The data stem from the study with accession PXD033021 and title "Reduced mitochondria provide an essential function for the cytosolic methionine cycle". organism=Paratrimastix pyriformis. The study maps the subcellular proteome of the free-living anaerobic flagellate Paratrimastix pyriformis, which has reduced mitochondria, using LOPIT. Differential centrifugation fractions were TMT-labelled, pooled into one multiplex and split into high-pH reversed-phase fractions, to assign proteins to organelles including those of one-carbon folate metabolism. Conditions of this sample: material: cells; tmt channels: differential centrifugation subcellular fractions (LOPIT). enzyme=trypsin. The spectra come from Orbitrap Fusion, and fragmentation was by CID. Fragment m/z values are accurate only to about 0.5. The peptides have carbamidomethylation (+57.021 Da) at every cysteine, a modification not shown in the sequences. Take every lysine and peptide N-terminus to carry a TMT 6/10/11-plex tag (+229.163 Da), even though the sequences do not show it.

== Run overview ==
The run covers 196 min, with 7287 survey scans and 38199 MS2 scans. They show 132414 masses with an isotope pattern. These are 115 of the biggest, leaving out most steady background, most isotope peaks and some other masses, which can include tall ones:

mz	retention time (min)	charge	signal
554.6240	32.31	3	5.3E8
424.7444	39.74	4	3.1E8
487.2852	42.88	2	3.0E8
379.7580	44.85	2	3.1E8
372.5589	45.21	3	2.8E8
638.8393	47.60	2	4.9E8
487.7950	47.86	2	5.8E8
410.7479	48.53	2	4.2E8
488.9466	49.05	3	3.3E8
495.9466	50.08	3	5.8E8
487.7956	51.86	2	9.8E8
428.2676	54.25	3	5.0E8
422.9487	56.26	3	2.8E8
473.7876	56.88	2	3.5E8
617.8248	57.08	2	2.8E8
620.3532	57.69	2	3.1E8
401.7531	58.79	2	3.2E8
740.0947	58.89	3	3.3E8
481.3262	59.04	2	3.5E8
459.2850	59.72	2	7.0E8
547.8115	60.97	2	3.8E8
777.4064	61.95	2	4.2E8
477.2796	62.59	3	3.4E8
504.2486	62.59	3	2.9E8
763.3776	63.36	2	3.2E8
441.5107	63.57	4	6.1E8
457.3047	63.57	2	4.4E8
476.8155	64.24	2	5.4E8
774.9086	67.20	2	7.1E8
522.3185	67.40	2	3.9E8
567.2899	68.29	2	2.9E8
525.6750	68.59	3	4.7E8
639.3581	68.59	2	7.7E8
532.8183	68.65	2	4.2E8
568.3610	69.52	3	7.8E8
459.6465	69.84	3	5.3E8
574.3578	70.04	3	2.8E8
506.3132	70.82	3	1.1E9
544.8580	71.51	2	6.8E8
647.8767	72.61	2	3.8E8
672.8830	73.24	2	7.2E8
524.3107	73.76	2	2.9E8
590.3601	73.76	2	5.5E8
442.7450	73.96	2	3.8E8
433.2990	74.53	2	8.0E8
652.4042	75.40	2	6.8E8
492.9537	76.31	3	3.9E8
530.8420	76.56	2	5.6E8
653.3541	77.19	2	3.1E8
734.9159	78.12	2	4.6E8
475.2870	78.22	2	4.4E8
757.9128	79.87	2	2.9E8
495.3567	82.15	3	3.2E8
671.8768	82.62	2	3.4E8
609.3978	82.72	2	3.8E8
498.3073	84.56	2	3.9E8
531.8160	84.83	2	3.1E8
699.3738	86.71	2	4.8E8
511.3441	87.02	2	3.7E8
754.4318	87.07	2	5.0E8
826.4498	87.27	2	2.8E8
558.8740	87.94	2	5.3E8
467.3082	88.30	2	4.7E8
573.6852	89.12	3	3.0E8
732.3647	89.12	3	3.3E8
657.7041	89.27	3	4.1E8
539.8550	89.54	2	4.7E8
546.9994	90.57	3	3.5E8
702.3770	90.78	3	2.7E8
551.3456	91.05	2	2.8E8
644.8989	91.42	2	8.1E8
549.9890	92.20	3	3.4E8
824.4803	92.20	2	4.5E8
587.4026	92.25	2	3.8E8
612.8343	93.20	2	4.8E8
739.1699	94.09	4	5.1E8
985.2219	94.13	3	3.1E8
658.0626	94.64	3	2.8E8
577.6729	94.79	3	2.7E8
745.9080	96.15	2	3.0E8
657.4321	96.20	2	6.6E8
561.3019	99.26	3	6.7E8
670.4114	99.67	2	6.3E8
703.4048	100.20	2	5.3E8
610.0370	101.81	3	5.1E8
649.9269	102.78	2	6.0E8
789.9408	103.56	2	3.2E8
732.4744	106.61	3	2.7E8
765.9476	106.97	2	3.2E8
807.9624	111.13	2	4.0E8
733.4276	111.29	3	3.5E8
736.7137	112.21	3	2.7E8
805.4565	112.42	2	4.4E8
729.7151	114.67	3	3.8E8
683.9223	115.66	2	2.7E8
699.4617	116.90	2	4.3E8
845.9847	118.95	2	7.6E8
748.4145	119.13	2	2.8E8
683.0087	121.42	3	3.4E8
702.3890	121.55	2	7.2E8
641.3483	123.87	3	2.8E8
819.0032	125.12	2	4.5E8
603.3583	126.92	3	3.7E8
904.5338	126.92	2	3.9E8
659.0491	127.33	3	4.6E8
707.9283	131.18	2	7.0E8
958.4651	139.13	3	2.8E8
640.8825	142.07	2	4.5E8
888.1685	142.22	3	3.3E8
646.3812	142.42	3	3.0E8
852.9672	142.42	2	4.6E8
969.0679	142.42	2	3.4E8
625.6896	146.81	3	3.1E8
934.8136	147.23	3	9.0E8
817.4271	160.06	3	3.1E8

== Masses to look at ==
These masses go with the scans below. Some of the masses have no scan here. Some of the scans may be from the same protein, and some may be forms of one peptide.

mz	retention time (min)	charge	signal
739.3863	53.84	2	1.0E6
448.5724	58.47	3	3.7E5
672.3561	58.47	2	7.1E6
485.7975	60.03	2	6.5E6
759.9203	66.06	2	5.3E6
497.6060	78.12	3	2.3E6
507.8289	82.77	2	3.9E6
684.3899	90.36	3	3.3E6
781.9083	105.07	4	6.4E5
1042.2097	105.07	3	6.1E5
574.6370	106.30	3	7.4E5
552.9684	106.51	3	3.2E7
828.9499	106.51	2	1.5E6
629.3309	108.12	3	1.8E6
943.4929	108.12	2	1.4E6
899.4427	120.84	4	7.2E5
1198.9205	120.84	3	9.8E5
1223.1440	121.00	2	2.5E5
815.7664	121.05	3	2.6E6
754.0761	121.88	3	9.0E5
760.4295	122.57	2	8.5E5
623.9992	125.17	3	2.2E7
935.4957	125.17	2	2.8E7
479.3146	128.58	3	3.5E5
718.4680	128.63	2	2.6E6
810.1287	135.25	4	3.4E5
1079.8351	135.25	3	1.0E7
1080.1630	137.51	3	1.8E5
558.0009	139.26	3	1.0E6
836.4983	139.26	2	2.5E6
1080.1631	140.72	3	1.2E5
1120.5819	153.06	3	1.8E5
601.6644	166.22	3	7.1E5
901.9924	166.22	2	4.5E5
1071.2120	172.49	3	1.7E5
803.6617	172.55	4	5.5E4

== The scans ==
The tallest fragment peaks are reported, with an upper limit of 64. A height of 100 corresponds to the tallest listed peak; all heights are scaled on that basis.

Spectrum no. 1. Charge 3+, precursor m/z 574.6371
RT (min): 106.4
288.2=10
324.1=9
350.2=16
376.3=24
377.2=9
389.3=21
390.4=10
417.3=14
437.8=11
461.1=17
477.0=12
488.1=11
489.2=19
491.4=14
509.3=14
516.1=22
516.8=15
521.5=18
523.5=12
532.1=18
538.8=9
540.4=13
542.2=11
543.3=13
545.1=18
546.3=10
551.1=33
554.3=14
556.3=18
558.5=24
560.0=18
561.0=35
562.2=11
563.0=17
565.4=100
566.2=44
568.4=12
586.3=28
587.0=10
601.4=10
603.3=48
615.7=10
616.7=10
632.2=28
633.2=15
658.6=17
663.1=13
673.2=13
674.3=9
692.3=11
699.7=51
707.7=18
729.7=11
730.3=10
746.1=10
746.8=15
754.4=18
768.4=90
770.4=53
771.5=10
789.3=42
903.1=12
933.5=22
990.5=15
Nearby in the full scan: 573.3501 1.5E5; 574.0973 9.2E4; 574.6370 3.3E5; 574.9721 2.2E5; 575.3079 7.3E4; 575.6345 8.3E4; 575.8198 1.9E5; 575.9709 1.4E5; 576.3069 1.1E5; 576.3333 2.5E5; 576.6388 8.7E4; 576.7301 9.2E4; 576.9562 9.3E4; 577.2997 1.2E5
Annotation: 324.1 y3, 461.1 y4, 477.0 y8^2, 532.1 y5, 586.3 b4, 603.3 y6, 699.7 b11^2, 768.4 b12^2, 770.4 b6, 771.5 b6 M+1, 789.3 y7, 933.5 b7
Ranked matches: {"ADVALAYWAAHHPA": "99%"}
From: Pyrophosphate:fructose 6-phosphate phosphotransferase (PAPYR_7759, A0ABQ8UHM6)

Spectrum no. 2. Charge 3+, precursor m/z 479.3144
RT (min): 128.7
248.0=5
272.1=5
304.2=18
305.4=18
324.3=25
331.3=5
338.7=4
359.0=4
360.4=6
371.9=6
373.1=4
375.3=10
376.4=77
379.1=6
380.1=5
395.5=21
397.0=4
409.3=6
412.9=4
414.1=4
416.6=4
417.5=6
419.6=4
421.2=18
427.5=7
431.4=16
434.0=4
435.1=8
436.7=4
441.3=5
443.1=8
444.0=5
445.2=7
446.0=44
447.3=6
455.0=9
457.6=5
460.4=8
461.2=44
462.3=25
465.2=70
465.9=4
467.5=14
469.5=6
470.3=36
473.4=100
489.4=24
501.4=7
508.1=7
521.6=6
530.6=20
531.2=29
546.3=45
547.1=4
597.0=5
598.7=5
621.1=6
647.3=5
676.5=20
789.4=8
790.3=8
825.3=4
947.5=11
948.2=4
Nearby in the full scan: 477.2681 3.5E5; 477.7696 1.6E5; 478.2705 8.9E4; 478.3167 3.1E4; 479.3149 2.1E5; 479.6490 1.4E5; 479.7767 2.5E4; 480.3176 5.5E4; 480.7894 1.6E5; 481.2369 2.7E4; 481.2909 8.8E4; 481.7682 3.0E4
Annotation: 324.3 y4^2, 376.4 y1, 395.5 b5^2, 409.3 y6^2, 446.0 b6^2, 465.2 b7-H2O^2, 473.4 precursor-H2O^3, 489.4 y2, 531.2 b8^2, 546.3 y3, 547.1 y3 M+1, 647.3 y4, 676.5 b4, 789.4 b5, 947.5 b7
Ranked matches: {"LLYGLTGLK": "99%"}
From: Spore coat protein H (PAPYR_5313, A0ABQ8UHU1)

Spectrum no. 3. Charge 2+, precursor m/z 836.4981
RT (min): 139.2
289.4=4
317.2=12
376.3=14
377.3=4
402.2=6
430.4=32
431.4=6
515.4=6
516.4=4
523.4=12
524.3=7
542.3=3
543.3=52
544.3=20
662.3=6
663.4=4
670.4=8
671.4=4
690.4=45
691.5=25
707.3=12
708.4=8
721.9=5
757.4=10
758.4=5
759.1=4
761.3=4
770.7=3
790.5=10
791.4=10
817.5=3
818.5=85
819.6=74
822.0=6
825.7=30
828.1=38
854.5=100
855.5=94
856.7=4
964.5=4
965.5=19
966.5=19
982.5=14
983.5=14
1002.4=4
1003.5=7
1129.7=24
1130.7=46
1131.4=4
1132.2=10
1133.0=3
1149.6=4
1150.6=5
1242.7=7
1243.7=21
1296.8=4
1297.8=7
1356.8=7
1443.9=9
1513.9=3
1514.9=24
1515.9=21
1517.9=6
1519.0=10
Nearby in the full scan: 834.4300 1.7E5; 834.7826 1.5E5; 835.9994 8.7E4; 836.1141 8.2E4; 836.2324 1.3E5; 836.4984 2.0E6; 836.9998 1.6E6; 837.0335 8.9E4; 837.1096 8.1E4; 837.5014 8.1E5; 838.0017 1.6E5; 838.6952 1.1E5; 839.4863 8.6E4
Annotation: 317.2 b1, 376.3 y1, 377.3 y1 M+1, 402.2 a2, 430.4 b2, 431.4 b2 M+1, 515.4 a3, 523.4 y2, 543.3 b3, 544.3 b3 M+1, 670.4 y3, 671.4 y3 M+1, 690.4 b4, 691.5 b4 M+1, 757.4 y4, 758.4 y4 M+1, 790.5 a5, 818.5 b5, 854.5 y5, 964.5 y6-H2O, 965.5 y6-NH3, 982.5 y6, 1002.4 b7, 1129.7 y7, 1149.6 b8, 1242.7 y8, 1296.8 b9
Ranked matches: {"SLLFQPSFFK": "99%"}
From: Adhesin domain-containing protein (PAPYR_3723, A0ABQ8UMH5)

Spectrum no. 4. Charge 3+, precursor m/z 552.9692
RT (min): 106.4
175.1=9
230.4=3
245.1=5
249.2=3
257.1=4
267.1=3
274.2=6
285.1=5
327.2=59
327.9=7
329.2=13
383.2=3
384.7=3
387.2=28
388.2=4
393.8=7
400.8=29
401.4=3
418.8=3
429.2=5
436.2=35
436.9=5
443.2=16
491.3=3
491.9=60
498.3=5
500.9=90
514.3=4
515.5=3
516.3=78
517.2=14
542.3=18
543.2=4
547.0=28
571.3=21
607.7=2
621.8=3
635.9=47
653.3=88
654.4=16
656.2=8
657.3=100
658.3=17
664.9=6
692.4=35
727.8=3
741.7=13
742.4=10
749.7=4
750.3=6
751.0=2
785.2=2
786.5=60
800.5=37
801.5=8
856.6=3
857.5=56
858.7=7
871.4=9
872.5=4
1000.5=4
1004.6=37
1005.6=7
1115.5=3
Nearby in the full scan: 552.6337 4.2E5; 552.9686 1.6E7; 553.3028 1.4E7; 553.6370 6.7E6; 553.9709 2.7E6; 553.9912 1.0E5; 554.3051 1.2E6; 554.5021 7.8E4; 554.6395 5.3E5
Annotation: 175.1 y1, 257.1 y2-NH3, 274.2 y2, 327.2 y5^2, 329.2 b1, 387.2 y3, 388.2 y3 M+1, 400.8 y6^2, 429.2 b6^2, 436.2 y7^2, 443.2 b2, 491.9 y8-H2O^2, 498.3 y4-H2O, 500.9 y8^2, 514.3 a3, 516.3 y4, 517.2 y4 M+1, 542.3 b3, 543.2 b3 M+1, 547.0 precursor-H2O^3, 571.3 b8^2, 607.7 y10^2, 635.9 b9^2, 653.3 y5, 654.4 y5 M+1, 657.3 b4, 658.3 b4 M+1, 664.9 y11^2, 692.4 b10^2, 741.7 b11^2, 786.5 b5, 800.5 y6, 801.5 y6 M+1, 857.5 b6, 858.7 b6 M+1, 871.4 y7, 872.5 y7 M+1, 1000.5 y8, 1004.6 b7, 1005.6 b7 M+1, 1115.5 y9
Ranked matches: {"VNVDEAFHELVR": "99%"}
From: transketolase (PAPYR_458, A0ABQ8UYJ8)

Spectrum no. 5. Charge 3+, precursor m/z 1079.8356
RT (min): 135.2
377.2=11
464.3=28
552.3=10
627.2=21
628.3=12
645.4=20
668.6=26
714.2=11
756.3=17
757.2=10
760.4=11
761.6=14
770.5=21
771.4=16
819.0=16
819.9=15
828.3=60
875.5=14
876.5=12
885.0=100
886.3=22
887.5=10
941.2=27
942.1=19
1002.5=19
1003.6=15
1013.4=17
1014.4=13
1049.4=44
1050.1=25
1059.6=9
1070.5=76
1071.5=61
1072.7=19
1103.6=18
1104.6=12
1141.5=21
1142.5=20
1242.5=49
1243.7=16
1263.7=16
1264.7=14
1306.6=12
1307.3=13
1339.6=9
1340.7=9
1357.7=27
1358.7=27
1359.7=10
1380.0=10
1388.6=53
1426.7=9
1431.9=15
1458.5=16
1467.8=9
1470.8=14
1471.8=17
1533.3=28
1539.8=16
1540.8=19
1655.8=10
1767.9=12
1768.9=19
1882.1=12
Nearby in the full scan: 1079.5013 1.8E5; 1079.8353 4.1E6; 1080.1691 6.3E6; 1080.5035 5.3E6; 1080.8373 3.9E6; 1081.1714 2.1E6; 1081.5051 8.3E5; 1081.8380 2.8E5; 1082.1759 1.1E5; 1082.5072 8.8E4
Annotation: 377.2 y3, 464.3 y4, 627.2 y5, 628.3 y5 M+1, 645.4 b4, 756.3 y6, 757.2 y6 M+1, 760.4 b5, 828.3 b12^2 or b20^3, 875.5 b13-H2O^2, 941.2 b14^2, 1002.5 b7, 1003.6 b7 M+1, 1013.4 y8, 1014.4 y8 M+1, 1049.4 b16^2, 1070.5 y9, 1071.5 y9 M+1, 1103.6 b8, 1104.6 b8 M+1, 1141.5 y10, 1242.5 y11, 1263.7 b9, 1264.7 b9 M+1, 1306.6 b21^2, 1339.6 y12-H2O, 1340.7 y12-H2O M+1, 1357.7 y12, 1358.7 y12 M+1, 1426.7 b10, 1470.8 y13, 1539.8 b11, 1540.8 b11 M+1, 1767.9 b13
Ranked matches: {"QTSVDNQTCYLDILDTAGQEEYSAMR": "99%"}
From: transketolase (PAPYR_458, A0ABQ8UYJ8)

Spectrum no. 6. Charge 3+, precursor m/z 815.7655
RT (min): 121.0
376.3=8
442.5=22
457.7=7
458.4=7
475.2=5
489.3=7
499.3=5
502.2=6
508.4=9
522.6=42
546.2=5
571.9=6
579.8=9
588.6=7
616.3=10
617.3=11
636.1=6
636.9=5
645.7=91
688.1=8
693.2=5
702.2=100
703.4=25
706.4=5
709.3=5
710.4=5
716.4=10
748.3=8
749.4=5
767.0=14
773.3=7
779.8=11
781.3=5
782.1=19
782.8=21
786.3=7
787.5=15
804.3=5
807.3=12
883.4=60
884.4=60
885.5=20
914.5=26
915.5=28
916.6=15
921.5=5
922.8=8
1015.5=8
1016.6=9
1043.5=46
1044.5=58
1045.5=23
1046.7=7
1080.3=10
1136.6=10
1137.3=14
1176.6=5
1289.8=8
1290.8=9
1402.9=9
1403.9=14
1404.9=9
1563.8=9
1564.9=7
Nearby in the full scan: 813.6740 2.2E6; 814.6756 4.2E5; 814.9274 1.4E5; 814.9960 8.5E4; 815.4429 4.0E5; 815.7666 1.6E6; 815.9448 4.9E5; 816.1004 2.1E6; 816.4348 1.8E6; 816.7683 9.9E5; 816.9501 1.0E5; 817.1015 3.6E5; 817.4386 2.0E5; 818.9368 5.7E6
Annotation: 442.5 y8^2, 457.7 b7^2, 502.2 y4, 508.4 b8^2, 522.6 y9^2, 546.2 b3, 616.3 y5, 645.7 b11^2, 702.2 b12^2, 782.1 b13^2, 786.3 y7, 787.5 a6, 807.3 y15-NH3^2 or y15-H2O^2, 883.4 y8, 914.5 b7, 915.5 b16^2, 1015.5 b8, 1043.5 y9
Ranked matches: {"NTTVGIVTCGGICPGLNDVIR": "99%"}
From: Pyrophosphate:fructose 6-phosphate phosphotransferase (PAPYR_7759, A0ABQ8UHM6)

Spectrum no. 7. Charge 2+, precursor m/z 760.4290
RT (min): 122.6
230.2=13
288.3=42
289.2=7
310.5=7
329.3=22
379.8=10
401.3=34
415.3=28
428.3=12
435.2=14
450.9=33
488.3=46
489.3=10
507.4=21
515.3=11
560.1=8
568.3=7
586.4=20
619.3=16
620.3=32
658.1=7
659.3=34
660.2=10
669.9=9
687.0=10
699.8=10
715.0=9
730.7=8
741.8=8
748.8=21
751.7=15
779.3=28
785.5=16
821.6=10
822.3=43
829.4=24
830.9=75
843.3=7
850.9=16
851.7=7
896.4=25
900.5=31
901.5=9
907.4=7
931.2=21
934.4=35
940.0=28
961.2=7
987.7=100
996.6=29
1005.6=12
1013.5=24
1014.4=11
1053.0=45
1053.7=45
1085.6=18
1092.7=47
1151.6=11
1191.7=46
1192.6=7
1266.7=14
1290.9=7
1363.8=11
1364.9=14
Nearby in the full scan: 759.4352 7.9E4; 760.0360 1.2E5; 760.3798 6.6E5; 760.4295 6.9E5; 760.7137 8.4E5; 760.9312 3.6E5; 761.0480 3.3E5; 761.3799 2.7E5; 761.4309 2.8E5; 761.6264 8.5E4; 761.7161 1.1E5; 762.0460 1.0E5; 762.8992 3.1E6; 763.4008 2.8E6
Annotation: 329.3 b1, 428.3 b2, 435.2 y3, 515.3 b3, 568.3 b4-H2O, 586.4 b4, 751.7 precursor-H2O^2, 843.3 b6, 934.4 y7, 1005.6 y8, 1085.6 b8, 1092.7 y9, 1191.7 y10, 1192.6 y10 M+1
Ranked matches: {"VVSAPCLELFR": "99%"}
From: transketolase (PAPYR_458, A0ABQ8UYJ8)

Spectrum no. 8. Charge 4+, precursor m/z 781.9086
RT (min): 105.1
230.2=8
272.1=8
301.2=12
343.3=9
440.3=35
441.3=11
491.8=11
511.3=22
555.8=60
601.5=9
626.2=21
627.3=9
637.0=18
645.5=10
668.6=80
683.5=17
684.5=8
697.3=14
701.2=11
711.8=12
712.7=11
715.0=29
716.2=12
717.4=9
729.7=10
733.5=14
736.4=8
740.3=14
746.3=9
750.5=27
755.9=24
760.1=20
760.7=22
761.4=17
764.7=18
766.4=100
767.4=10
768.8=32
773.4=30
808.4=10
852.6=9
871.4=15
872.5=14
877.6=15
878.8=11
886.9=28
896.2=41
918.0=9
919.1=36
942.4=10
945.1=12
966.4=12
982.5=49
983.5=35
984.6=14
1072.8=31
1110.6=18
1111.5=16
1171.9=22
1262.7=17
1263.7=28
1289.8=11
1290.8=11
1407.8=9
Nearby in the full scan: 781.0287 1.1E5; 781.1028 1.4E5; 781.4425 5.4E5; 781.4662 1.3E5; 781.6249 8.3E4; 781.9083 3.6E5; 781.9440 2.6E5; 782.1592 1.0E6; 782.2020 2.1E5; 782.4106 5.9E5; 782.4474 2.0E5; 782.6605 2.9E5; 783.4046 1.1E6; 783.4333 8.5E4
Annotation: 272.1 y2, 343.3 b1 or y3, 440.3 y4 or b2, 511.3 y5, 555.8 y12^2, 626.2 y6, 627.3 y6 M+1, 668.6 y14^2, 683.5 b4, 684.5 b4 M+1, 697.3 y7, 711.8 y15^2, 766.4 b5-H2O or y8-H2O, 871.4 y9, 942.4 y10, 982.5 b7, 983.5 b7 M+1, 1110.6 y12, 1111.5 y12 M+1, 1289.8 b10, 1290.8 b10 M+1
Ranked matches: {"LPDQTPTPPLPAASSSPQPAASSADAPAPR": "99%"}
From: Adhesin domain-containing protein (PAPYR_3723, A0ABQ8UMH5)

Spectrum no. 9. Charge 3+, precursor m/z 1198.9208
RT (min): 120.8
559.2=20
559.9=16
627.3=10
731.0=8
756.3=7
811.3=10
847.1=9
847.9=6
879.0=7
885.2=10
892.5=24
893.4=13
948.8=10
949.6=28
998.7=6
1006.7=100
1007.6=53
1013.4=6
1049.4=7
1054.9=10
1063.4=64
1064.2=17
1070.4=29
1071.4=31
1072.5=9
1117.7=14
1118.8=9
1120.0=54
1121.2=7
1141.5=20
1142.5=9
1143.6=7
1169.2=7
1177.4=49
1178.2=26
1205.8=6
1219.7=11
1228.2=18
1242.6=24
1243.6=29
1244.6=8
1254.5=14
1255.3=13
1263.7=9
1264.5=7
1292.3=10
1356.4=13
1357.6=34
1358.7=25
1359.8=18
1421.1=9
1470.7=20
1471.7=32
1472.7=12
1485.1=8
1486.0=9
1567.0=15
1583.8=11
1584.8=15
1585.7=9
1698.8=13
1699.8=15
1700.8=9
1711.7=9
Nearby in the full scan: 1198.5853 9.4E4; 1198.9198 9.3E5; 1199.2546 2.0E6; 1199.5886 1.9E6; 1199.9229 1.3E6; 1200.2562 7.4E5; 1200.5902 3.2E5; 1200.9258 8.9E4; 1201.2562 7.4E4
Relative to scan 5, this peptide measures about 357.26 Da heavier. The peaks in common include scan 5's y5, y6, y8, y9, y10, y11, y12 and y13. Shifted by that mass, divided by the ion's charge: scan 5's b5 to 1117.7 (b6 here), b14^2 to 1120.0 (b15^2 here), b21^2 to 1485.1 (b22^2 here).
Annotation: 627.3 y5, 731.0 b9^2, 756.3 y6, 811.3 b10^2, 892.5 b11^2, 1006.7 b13^2, 1013.4 y8, 1063.4 b14^2, 1070.4 y9, 1117.7 b6, 1120.0 b15^2, 1141.5 y10, 1142.5 y10 M+1, 1177.4 b16^2, 1242.6 y11, 1357.6 y12, 1358.7 y12 M+1, 1470.7 y13, 1485.1 b22^2, 1583.8 y14, 1698.8 y15, 1699.8 y15 M+1
Ranked matches: {"KQTSVDNQTCYLDILDTAGQEEYSAMR": "99%"}
From: transketolase (PAPYR_458, A0ABQ8UYJ8)

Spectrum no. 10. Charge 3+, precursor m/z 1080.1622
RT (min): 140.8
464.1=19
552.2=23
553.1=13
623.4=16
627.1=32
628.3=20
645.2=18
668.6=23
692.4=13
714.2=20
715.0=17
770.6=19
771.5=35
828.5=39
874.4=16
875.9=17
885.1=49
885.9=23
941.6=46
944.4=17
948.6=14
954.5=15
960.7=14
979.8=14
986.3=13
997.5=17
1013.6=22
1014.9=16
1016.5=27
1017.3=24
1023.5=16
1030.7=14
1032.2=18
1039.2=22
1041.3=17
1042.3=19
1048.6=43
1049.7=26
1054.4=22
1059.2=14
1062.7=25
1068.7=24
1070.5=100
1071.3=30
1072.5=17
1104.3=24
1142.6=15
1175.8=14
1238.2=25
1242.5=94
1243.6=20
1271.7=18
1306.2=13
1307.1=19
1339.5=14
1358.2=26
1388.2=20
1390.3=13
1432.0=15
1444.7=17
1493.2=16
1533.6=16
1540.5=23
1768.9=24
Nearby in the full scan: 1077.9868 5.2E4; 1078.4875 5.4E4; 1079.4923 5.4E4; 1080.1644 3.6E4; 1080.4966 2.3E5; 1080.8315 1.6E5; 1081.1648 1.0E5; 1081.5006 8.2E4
Annotation: 464.1 y4, 627.1 y5, 645.2 b4, 828.5 b12^2, 874.4 b6, 875.9 b13-H2O^2, 885.1 b13^2 or y7, 941.6 b14^2, 1013.6 y8, 1070.5 y9, 1071.3 y9 M+1, 1104.3 b8 or b18-H2O^2, 1242.5 y11, 1243.6 y11 M+1, 1339.5 y12-H2O, 1388.2 b22^2, 1432.0 b23^2 or y25-H2O^2, 1540.5 b11, 1768.9 b13
Ranked matches: {"QTSVDNQ(+0.98)TCYLDILDTAGQEEYSAMR": "45%", "QTSVDN(+0.98)QTCYLDILDTAGQEEYSAMR": "25%", "Q(+0.98)TSVDNQTCYLDILDTAGQEEYSAMR": "15%"}
These differ only in where the modification sits.
From: transketolase (PAPYR_458, A0ABQ8UYJ8)

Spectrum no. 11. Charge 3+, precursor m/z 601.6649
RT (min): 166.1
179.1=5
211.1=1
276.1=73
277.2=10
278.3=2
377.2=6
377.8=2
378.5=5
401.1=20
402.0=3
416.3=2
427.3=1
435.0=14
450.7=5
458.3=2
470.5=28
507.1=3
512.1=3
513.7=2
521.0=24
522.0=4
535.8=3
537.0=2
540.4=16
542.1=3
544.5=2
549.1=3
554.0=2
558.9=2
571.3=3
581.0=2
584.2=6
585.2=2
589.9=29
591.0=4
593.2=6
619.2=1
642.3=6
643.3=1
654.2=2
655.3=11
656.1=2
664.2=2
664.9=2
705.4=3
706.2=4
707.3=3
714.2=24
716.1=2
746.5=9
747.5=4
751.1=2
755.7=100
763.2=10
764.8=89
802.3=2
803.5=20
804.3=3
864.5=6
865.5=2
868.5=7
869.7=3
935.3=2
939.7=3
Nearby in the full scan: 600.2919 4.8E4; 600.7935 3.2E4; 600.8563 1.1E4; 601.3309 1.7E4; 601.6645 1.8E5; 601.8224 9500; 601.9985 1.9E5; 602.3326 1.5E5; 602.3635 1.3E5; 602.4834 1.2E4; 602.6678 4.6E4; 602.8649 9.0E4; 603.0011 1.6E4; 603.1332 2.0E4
Annotation: 179.1 y1, 276.1 y2, 377.2 y3, 435.0 b6^2, 470.5 b7^2, 521.0 b8^2, 540.4 b9-H2O^2, 642.3 b4, 643.3 b4 M+1, 655.3 b11-H2O^2, 706.2 y6, 714.2 b12^2, 755.7 b13-H2O^2 or b5, 763.2 y7, 764.8 b13^2, 864.5 y8, 865.5 y8 M+1, 868.5 b6, 869.7 b6 M+1, 939.7 b7
Ranked matches: {"ADLILIATGTEVTPC": "99%"}
From: transketolase (PAPYR_458, A0ABQ8UYJ8)

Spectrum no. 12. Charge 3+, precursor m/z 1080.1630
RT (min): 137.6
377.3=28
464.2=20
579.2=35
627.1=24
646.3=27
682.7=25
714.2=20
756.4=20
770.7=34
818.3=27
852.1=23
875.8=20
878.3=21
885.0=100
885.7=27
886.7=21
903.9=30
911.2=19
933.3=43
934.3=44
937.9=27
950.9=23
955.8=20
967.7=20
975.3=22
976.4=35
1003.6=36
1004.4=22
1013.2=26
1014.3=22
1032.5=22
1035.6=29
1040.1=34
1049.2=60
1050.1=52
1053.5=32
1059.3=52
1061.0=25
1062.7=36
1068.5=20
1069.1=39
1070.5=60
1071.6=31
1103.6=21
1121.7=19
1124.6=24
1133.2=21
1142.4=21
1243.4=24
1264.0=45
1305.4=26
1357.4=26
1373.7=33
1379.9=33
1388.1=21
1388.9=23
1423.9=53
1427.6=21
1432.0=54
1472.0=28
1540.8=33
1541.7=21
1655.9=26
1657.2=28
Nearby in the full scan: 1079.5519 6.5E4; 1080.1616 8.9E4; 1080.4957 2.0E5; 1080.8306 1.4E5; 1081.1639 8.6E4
Relative to scan 5, the neutral mass is about 0.98 Da heavier. The peaks in common include scan 5's y3, y4, y6, y9 and y12.
Annotation: 377.3 y3, 464.2 y4, 646.3 b4, 756.4 y6, 885.0 b13^2, 1003.6 b7, 1004.4 b7 M+1, 1068.5 y18^2, 1070.5 y9, 1071.6 y9 M+1, 1124.6 y10-NH3, 1357.4 y12, 1388.1 b22^2, 1427.6 b10, 1432.0 b23^2, 1540.8 b11, 1541.7 b11 M+1, 1655.9 b12
Ranked matches: {"Q(+0.98)TSVDNQTCYLDILDTAGQEEYSAMR": "60%", "QTSVDN(+0.98)QTCYLDILDTAGQEEYSAMR": "25%", "QTSVDNQ(+0.98)TCYLDILDTAGQEEYSAMR": "5%"}
These differ only in where the modification sits.
From: transketolase (PAPYR_458, A0ABQ8UYJ8)

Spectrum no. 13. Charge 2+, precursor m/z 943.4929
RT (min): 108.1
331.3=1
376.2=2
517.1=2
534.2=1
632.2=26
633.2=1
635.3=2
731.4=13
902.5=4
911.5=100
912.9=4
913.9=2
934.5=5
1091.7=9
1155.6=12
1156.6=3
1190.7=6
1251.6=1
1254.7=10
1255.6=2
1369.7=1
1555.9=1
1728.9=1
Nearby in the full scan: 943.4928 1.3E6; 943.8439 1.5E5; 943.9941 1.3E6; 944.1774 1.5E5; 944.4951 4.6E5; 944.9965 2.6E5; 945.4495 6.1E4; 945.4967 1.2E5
Annotation: 331.3 b1, 376.2 y1, 632.2 b3, 633.2 b3 M+1, 635.3 y4, 731.4 b4, 911.5 y6, 934.5 precursor-H2O^2, 1155.6 y8, 1156.6 y8 M+1, 1251.6 b8, 1254.7 y9, 1255.6 y9 M+1
Ranked matches: {"TWDVPFM(+15.99)ETSAK": "99%"}
From: transketolase (PAPYR_458, A0ABQ8UYJ8)

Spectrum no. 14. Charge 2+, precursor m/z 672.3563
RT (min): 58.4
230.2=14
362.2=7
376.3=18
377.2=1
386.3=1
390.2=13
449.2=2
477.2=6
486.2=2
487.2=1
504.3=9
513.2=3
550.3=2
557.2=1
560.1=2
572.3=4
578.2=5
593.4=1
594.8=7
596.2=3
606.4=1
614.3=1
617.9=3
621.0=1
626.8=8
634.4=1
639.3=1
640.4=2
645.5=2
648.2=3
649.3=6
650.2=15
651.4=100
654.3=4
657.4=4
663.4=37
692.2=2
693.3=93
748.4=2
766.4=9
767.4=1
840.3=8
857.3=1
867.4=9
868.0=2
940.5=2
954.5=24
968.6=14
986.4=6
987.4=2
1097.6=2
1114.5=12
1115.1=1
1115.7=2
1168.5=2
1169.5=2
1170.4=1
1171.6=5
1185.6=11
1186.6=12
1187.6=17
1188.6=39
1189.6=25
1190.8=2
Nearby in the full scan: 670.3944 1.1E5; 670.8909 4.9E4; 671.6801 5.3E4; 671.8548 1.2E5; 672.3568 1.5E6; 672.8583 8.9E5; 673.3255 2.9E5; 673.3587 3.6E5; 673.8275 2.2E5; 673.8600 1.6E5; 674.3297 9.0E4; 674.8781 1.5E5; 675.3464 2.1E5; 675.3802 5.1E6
Annotation: 362.2 a1, 376.3 y1, 377.2 y1 M+1, 390.2 b1, 449.2 a2, 477.2 b2, 504.3 y2, 578.2 b3, 651.4 y3, 663.4 precursor-H2O^2, 693.3 b4, 766.4 y4, 767.4 y4 M+1, 840.3 b5, 867.4 y5, 940.5 a6, 954.5 y6, 968.6 b6
Ranked matches: {"CSTDFQK": "99%"}
From: transketolase (PAPYR_458, A0ABQ8UYJ8)

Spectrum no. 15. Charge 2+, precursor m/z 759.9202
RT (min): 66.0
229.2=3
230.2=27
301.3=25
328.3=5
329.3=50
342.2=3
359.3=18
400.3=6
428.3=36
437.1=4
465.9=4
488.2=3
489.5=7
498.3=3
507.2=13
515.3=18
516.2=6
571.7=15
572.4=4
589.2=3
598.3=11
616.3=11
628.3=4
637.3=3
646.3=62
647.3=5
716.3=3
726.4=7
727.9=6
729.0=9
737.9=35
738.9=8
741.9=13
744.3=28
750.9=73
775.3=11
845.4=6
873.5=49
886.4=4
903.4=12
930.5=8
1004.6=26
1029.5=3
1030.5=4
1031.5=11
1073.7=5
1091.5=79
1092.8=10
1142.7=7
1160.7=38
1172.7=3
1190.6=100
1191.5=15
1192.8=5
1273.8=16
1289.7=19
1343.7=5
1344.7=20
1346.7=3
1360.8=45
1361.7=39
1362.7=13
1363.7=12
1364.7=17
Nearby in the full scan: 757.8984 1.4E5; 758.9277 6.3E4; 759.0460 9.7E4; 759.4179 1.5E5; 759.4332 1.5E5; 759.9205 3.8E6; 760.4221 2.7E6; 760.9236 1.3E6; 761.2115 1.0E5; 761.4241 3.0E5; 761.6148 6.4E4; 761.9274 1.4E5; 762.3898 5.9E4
Annotation: 229.2 y2-NH3, 301.3 a1, 329.3 b1, 342.2 y3-NH3, 359.3 y3, 400.3 a2, 428.3 b2, 488.2 y4, 498.3 b3-NH3, 515.3 b3, 516.2 b3 M+1, 589.2 y5, 598.3 b4-H2O, 616.3 b4, 628.3 y6-H2O, 646.3 y6, 647.3 y6 M+1, 726.4 b5-H2O, 744.3 b5, 750.9 precursor-H2O^2, 775.3 y7, 845.4 a6, 873.5 b6, 886.4 y8-NH3, 903.4 y8, 930.5 b7, 1004.6 y9, 1031.5 b8, 1073.7 y10-H2O, 1091.5 y10, 1142.7 b9-H2O, 1160.7 b9, 1172.7 y11-H2O, 1190.6 y11, 1191.5 y11 M+1, 1273.8 b10, 1344.7 b11
Ranked matches: {"VVSTQEGTELAR": "99%"}
From: transketolase (PAPYR_458, A0ABQ8UYJ8)

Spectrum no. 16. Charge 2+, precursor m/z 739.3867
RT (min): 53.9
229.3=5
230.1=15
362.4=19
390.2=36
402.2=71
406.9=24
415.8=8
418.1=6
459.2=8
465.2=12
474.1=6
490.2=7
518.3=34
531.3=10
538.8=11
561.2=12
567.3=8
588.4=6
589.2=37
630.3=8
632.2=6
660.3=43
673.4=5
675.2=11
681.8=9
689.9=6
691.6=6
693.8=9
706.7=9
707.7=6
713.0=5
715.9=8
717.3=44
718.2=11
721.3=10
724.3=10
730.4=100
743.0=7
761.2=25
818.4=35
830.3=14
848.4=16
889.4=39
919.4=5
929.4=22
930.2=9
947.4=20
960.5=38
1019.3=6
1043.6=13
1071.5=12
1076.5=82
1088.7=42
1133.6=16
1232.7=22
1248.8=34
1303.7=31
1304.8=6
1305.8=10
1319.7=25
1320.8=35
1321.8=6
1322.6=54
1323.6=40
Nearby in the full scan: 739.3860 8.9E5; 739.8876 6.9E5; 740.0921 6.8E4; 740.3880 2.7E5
Annotation: 390.2 b1, 402.2 y4, 490.2 a2, 518.3 b2, 531.3 y5, 561.2 a3, 589.2 b3, 630.3 y6, 632.2 a4, 660.3 b4, 717.3 y7, 718.2 y7 M+1, 730.4 precursor-H2O^2, 761.2 b5, 818.4 y8, 830.3 b6-H2O, 848.4 b6, 889.4 y9, 919.4 a7, 929.4 b7-H2O, 930.2 b7-H2O M+1, 947.4 b7, 960.5 y10, 1071.5 y11-NH3, 1076.5 b8, 1088.7 y11, 1133.6 b9, 1232.7 b10, 1303.7 b11, 1304.8 b11 M+1
Ranked matches: {"CQAATSVEGVAR": "99%"}
From: transketolase (PAPYR_458, A0ABQ8UYJ8)

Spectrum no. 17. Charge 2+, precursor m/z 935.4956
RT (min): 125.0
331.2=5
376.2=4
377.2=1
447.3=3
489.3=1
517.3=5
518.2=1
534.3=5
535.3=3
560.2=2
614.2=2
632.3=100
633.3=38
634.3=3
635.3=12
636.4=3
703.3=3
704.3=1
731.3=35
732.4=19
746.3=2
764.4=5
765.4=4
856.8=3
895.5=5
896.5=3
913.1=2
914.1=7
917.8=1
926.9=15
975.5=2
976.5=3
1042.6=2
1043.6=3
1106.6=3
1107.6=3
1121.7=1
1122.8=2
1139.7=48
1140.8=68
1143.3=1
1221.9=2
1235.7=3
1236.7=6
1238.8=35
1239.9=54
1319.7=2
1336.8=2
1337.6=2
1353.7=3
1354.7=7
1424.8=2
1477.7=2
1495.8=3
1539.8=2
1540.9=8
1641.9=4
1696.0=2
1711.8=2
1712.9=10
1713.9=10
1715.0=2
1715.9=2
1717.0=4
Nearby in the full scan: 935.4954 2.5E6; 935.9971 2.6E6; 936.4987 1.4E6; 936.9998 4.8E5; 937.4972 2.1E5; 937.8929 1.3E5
Compared with scan 13, the neutral mass is about 15.99 Da lighter. Shared peaks include that scan's b1, b3, b4, y1 and y4. Shifted by that mass: that scan's b8 to 1235.7, y6 to 895.5, y8 to 1139.7, y9 to 1238.8.
Annotation: 331.2 b1, 376.2 y1, 377.2 y1 M+1, 447.3 y2, 534.3 y3, 632.3 b3, 633.3 b3 M+1, 635.3 y4, 636.4 y4 M+1, 703.3 a4, 731.3 b4, 732.4 b4 M+1, 764.4 y5, 895.5 y6, 896.5 y6 M+1, 975.5 b6, 1042.6 y7, 1106.6 b7, 1139.7 y8, 1235.7 b8, 1238.8 y9, 1353.7 y10
Ranked matches: {"TWDVPFMETSAK": "99%"}
From: transketolase (PAPYR_458, A0ABQ8UYJ8)

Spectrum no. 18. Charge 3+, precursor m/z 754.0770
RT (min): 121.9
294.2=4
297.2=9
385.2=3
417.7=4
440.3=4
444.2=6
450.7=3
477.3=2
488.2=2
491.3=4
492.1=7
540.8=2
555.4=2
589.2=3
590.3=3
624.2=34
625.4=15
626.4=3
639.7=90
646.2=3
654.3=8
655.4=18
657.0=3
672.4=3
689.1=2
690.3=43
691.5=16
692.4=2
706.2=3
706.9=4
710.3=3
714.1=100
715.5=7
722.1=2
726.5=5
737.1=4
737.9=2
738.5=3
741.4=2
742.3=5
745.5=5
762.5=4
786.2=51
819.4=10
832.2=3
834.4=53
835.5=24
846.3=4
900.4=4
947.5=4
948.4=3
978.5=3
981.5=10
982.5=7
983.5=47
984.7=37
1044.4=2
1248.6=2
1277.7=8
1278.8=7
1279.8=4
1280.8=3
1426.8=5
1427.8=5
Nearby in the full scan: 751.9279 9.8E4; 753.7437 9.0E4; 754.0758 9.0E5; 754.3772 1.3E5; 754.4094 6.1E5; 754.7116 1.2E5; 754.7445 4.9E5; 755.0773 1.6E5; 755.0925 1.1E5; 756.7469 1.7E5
Annotation: 417.7 y8^2, 491.3 y9^2, 555.4 y10^2, 589.2 b4, 624.2 y6, 625.4 y6 M+1, 639.7 y12^2, 672.4 b5-H2O, 690.3 b5, 691.5 b5 M+1, 714.1 b12^2, 762.5 b13^2, 786.2 y15^2, 819.4 b14^2, 834.4 y8, 835.5 y8 M+1, 981.5 y9, 982.5 y9 M+1, 983.5 b8, 984.7 b8 M+1, 1277.7 y12, 1278.8 y12 M+1, 1426.8 b12, 1427.8 b12 M+1
Ranked matches: {"GGNMTPPVPAQFPIPSPAPR": "99%"}
From: Pyrophosphate:fructose 6-phosphate phosphotransferase (PAPYR_7759, A0ABQ8UHM6)

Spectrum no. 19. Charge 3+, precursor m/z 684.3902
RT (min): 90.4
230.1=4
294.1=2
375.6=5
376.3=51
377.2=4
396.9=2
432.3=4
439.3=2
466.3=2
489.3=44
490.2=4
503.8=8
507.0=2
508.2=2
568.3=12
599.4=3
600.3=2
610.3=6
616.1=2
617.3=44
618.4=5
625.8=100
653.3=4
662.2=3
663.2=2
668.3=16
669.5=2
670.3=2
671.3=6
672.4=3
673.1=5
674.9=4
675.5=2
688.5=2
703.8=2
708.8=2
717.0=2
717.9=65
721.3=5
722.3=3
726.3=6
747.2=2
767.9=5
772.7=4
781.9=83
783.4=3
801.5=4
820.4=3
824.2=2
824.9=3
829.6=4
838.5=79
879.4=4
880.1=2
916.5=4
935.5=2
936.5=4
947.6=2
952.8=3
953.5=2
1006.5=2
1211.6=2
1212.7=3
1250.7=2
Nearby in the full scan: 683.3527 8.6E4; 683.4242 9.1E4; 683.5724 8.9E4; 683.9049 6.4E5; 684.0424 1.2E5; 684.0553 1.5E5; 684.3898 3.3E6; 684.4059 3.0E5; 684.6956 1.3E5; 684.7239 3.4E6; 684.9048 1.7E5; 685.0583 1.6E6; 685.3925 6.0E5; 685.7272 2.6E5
Annotation: 376.3 y1, 377.2 y1 M+1, 489.3 y2, 490.2 y2 M+1, 503.8 b8^2, 568.3 b9^2, 599.4 y3-H2O, 610.3 b4, 617.3 y3, 618.4 y3 M+1, 625.8 b10^2, 670.3 y4-H2O, 708.8 b12-H2O^2, 717.9 b12^2, 721.3 y11^2, 781.9 b13^2, 801.5 y5, 820.4 b6, 838.5 b14^2, 916.5 y6, 1006.5 b8
Ranked matches: {"VHGSPLGEEDIAQLK": "99%"}
From: transketolase (PAPYR_458, A0ABQ8UYJ8)

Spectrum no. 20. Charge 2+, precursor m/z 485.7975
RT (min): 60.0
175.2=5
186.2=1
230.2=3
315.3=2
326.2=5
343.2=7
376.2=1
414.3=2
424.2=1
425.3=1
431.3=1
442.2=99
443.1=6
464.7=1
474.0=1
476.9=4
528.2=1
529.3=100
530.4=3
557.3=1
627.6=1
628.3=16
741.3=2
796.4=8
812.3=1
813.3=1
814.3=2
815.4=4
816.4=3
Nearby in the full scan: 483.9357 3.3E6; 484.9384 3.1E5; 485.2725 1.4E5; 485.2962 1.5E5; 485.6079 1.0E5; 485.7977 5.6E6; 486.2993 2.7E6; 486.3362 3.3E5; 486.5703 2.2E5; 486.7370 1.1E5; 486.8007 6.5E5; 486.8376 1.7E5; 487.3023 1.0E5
Annotation: 175.2 y1, 343.2 b1, 414.3 b2, 442.2 y4, 443.1 y4 M+1, 476.9 precursor-H2O^2, 529.3 b3, 530.4 b3 M+1, 628.3 y6, 796.4 b6
Ranked matches: {"LADLPGR": "95%"}
From: Uncharacterized protein (PAPYR_7209, A0ABQ8UDQ4)

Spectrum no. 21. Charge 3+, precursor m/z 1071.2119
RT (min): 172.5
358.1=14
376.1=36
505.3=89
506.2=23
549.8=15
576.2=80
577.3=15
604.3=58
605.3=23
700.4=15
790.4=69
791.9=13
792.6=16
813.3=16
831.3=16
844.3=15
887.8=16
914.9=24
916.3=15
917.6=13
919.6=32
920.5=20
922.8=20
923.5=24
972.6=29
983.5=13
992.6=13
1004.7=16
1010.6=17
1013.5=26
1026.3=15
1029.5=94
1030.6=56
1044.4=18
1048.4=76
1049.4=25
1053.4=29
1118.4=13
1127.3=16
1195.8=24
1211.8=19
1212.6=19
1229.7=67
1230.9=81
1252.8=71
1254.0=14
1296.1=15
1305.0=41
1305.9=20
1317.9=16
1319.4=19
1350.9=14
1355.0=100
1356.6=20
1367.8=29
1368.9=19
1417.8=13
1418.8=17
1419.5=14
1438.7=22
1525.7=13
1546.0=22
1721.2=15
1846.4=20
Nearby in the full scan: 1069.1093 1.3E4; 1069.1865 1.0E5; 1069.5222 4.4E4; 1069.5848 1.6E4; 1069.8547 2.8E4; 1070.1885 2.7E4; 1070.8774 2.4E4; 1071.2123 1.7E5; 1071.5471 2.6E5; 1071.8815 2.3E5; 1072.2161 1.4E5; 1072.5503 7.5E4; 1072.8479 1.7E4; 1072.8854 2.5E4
Annotation: 358.1 b2, 376.1 y1, 505.3 y2 or b3, 576.2 b4, 577.3 b4 M+1, 604.3 y3, 605.3 y3 M+1, 700.4 b12-H2O^2, 790.4 y4, 831.3 b14^2, 887.8 b15^2, 916.3 b7, 919.6 y5, 920.5 y5 M+1, 923.5 b16^2, 1029.5 b8, 1030.6 b8 M+1, 1048.4 y6 or y16^2, 1195.8 y7, 1211.8 b21^2 or b10-H2O, 1229.7 b10, 1252.8 y8, 1254.0 y8 M+1, 1305.0 b22^2, 1367.8 y9, 1368.9 y9 M+1, 1417.8 b12, 1418.8 b24^2 or y23-H2O^2, 1438.7 y10, 1546.0 b13
Ranked matches: {"AGFAPDQISLSTQDLADGFEEWVEK": "99%"}
From: Diaminopimelate decarboxylase (PAPYR_2851, A0ABQ8UP92)

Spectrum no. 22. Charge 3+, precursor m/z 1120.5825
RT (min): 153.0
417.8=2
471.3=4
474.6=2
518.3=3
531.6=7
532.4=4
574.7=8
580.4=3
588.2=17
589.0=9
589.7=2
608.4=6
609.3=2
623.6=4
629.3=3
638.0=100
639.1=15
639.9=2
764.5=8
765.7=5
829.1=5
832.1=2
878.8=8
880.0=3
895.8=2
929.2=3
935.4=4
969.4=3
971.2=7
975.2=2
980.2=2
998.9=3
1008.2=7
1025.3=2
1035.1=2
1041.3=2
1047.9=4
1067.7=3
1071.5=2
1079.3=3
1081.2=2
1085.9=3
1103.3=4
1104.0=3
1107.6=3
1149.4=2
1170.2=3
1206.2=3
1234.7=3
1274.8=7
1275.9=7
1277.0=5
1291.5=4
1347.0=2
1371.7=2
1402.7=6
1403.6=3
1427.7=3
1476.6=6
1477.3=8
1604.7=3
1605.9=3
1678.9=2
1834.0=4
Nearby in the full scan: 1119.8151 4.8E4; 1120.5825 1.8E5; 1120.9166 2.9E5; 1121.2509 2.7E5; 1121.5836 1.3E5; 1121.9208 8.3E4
Annotation: 417.8 b6^2, 471.3 b3, 588.2 b9^2, 608.4 b4, 609.3 b4 M+1, 638.0 b10^2, 764.5 b13^2, 829.1 b14^2, 929.2 b16^2, 1008.2 b18^2, 1274.8 b10, 1275.9 b10 M+1, 1371.7 b11, 1402.7 y15, 1403.6 y15 M+1, 1604.7 y17
Ranked matches: {"LAGHPENNLVPGVEVTTGPLGQGISNAVGMAM": "99%"}
From: transketolase (PAPYR_458, A0ABQ8UYJ8)

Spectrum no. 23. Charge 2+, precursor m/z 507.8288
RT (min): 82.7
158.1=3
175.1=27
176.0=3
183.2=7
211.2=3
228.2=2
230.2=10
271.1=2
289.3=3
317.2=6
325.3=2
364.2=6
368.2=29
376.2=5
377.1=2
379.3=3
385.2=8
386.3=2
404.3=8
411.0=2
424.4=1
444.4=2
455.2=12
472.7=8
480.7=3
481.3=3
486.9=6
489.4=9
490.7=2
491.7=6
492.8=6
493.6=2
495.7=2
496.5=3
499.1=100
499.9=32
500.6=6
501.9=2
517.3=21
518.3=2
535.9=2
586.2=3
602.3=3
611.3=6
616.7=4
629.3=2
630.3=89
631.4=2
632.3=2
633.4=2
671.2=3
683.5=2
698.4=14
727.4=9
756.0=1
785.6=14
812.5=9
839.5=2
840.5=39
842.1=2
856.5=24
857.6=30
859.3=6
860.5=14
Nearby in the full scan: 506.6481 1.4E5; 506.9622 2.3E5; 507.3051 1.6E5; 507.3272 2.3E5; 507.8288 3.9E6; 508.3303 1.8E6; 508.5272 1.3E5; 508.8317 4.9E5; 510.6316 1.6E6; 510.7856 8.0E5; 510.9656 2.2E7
Annotation: 158.1 y1-NH3, 175.1 y1, 271.1 y2-NH3, 289.3 a1, 317.2 b1, 368.2 y3-NH3, 376.2 a2, 385.2 y3, 404.3 b2, 481.3 y4-NH3, 499.1 precursor-H2O^2, 517.3 b3, 518.3 b3 M+1, 611.3 y5, 630.3 b4, 631.4 b4 M+1, 698.4 y6, 727.4 b5, 812.5 a6, 840.5 b6
Ranked matches: {"SSILPIR": "90%"}
From: Adhesin domain-containing protein (PAPYR_3723, A0ABQ8UMH5)

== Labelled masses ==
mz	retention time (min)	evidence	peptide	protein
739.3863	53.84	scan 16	CQAATSVEGVAR	transketolase (A0ABQ8UYJ8)
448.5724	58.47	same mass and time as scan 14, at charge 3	CSTDFQK	transketolase (A0ABQ8UYJ8)
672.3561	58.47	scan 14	CSTDFQK	transketolase (A0ABQ8UYJ8)
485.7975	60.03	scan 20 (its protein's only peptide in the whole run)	LADLPGR	Uncharacterized protein (A0ABQ8UDQ4) (rests on one peptide)
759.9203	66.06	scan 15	VVSTQEGTELAR	transketolase (A0ABQ8UYJ8)
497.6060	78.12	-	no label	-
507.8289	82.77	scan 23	SSILPIR	Adhesin domain-containing protein (A0ABQ8UMH5)
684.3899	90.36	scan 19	VHGSPLGEEDIAQLK	transketolase (A0ABQ8UYJ8)
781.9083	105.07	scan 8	LPDQTPTPPLPAASSSPQPAASSADAPAPR	Adhesin domain-containing protein (A0ABQ8UMH5)
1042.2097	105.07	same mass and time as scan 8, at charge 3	LPDQTPTPPLPAASSSPQPAASSADAPAPR	Adhesin domain-containing protein (A0ABQ8UMH5)
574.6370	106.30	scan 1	ADVALAYWAAHHPA	Pyrophosphate:fructose 6-phosphate phosphotransferase (A0ABQ8UHM6)
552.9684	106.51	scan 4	VNVDEAFHELVR	transketolase (A0ABQ8UYJ8)
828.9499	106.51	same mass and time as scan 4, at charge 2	VNVDEAFHELVR	transketolase (A0ABQ8UYJ8)
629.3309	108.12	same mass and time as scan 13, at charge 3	TWDVPFM(+15.99)ETSAK	transketolase (A0ABQ8UYJ8)
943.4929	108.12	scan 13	TWDVPFM(+15.99)ETSAK	transketolase (A0ABQ8UYJ8)
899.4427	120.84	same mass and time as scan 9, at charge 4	KQTSVDNQTCYLDILDTAGQEEYSAMR	transketolase (A0ABQ8UYJ8)
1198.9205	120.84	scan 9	KQTSVDNQTCYLDILDTAGQEEYSAMR	transketolase (A0ABQ8UYJ8)
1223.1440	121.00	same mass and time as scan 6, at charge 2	NTTVGIVTCGGICPGLNDVIR	Pyrophosphate:fructose 6-phosphate phosphotransferase (A0ABQ8UHM6)
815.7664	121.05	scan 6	NTTVGIVTCGGICPGLNDVIR	Pyrophosphate:fructose 6-phosphate phosphotransferase (A0ABQ8UHM6)
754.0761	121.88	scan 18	GGNMTPPVPAQFPIPSPAPR	Pyrophosphate:fructose 6-phosphate phosphotransferase (A0ABQ8UHM6)
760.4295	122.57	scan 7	VVSAPCLELFR	transketolase (A0ABQ8UYJ8)
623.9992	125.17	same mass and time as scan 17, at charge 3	TWDVPFMETSAK	transketolase (A0ABQ8UYJ8)
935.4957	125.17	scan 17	TWDVPFMETSAK	transketolase (A0ABQ8UYJ8)
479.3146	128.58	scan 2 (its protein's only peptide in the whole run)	LLYGLTGLK	Spore coat protein H (A0ABQ8UHU1) (rests on one peptide)
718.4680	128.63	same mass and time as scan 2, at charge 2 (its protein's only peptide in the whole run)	LLYGLTGLK	Spore coat protein H (A0ABQ8UHU1) (rests on one peptide)
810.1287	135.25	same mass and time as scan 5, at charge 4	QTSVDNQTCYLDILDTAGQEEYSAMR	transketolase (A0ABQ8UYJ8)
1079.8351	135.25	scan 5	QTSVDNQTCYLDILDTAGQEEYSAMR	transketolase (A0ABQ8UYJ8)
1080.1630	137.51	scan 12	Q(+0.98)TSVDNQTCYLDILDTAGQEEYSAMR (site uncertain)	transketolase (A0ABQ8UYJ8)
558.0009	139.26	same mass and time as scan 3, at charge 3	SLLFQPSFFK	Adhesin domain-containing protein (A0ABQ8UMH5)
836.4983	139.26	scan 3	SLLFQPSFFK	Adhesin domain-containing protein (A0ABQ8UMH5)
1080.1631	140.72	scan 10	QTSVDNQ(+0.98)TCYLDILDTAGQEEYSAMR (site uncertain)	transketolase (A0ABQ8UYJ8)
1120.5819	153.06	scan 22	LAGHPENNLVPGVEVTTGPLGQGISNAVGMAM	transketolase (A0ABQ8UYJ8)
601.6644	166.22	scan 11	ADLILIATGTEVTPC	transketolase (A0ABQ8UYJ8)
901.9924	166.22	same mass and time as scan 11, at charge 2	ADLILIATGTEVTPC	transketolase (A0ABQ8UYJ8)
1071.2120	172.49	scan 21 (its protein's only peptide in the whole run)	AGFAPDQISLSTQDLADGFEEWVEK	Diaminopimelate decarboxylase (A0ABQ8UP92) (rests on one peptide)
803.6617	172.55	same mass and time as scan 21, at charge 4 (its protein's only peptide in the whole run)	AGFAPDQISLSTQDLADGFEEWVEK	Diaminopimelate decarboxylase (A0ABQ8UP92) (rests on one peptide)

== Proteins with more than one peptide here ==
- Scans 1, 6 and 18: 3 peptides of Pyrophosphate:fructose 6-phosphate phosphotransferase (PAPYR_7759, A0ABQ8UHM6). These scans cover residues 25-44, 143-163 and 390-403 of its 599 residues.
- Scans 3, 8 and 23: 3 peptides of Adhesin domain-containing protein (PAPYR_3723, A0ABQ8UMH5). These scans cover residues 68-74, 91-100 and 416-445 of its 452 residues.
- Scans 4, 5, 7, 9, 10, 11, 12, 13, 14, 15, 16, 17, 19 and 22: 11 peptides of transketolase (PAPYR_458, A0ABQ8UYJ8). These scans cover residues 12-38, 96-119, 122-133, 271-302, 434-448, 569-575, 703-714, 728-742 and 756-766 of its 854 residues.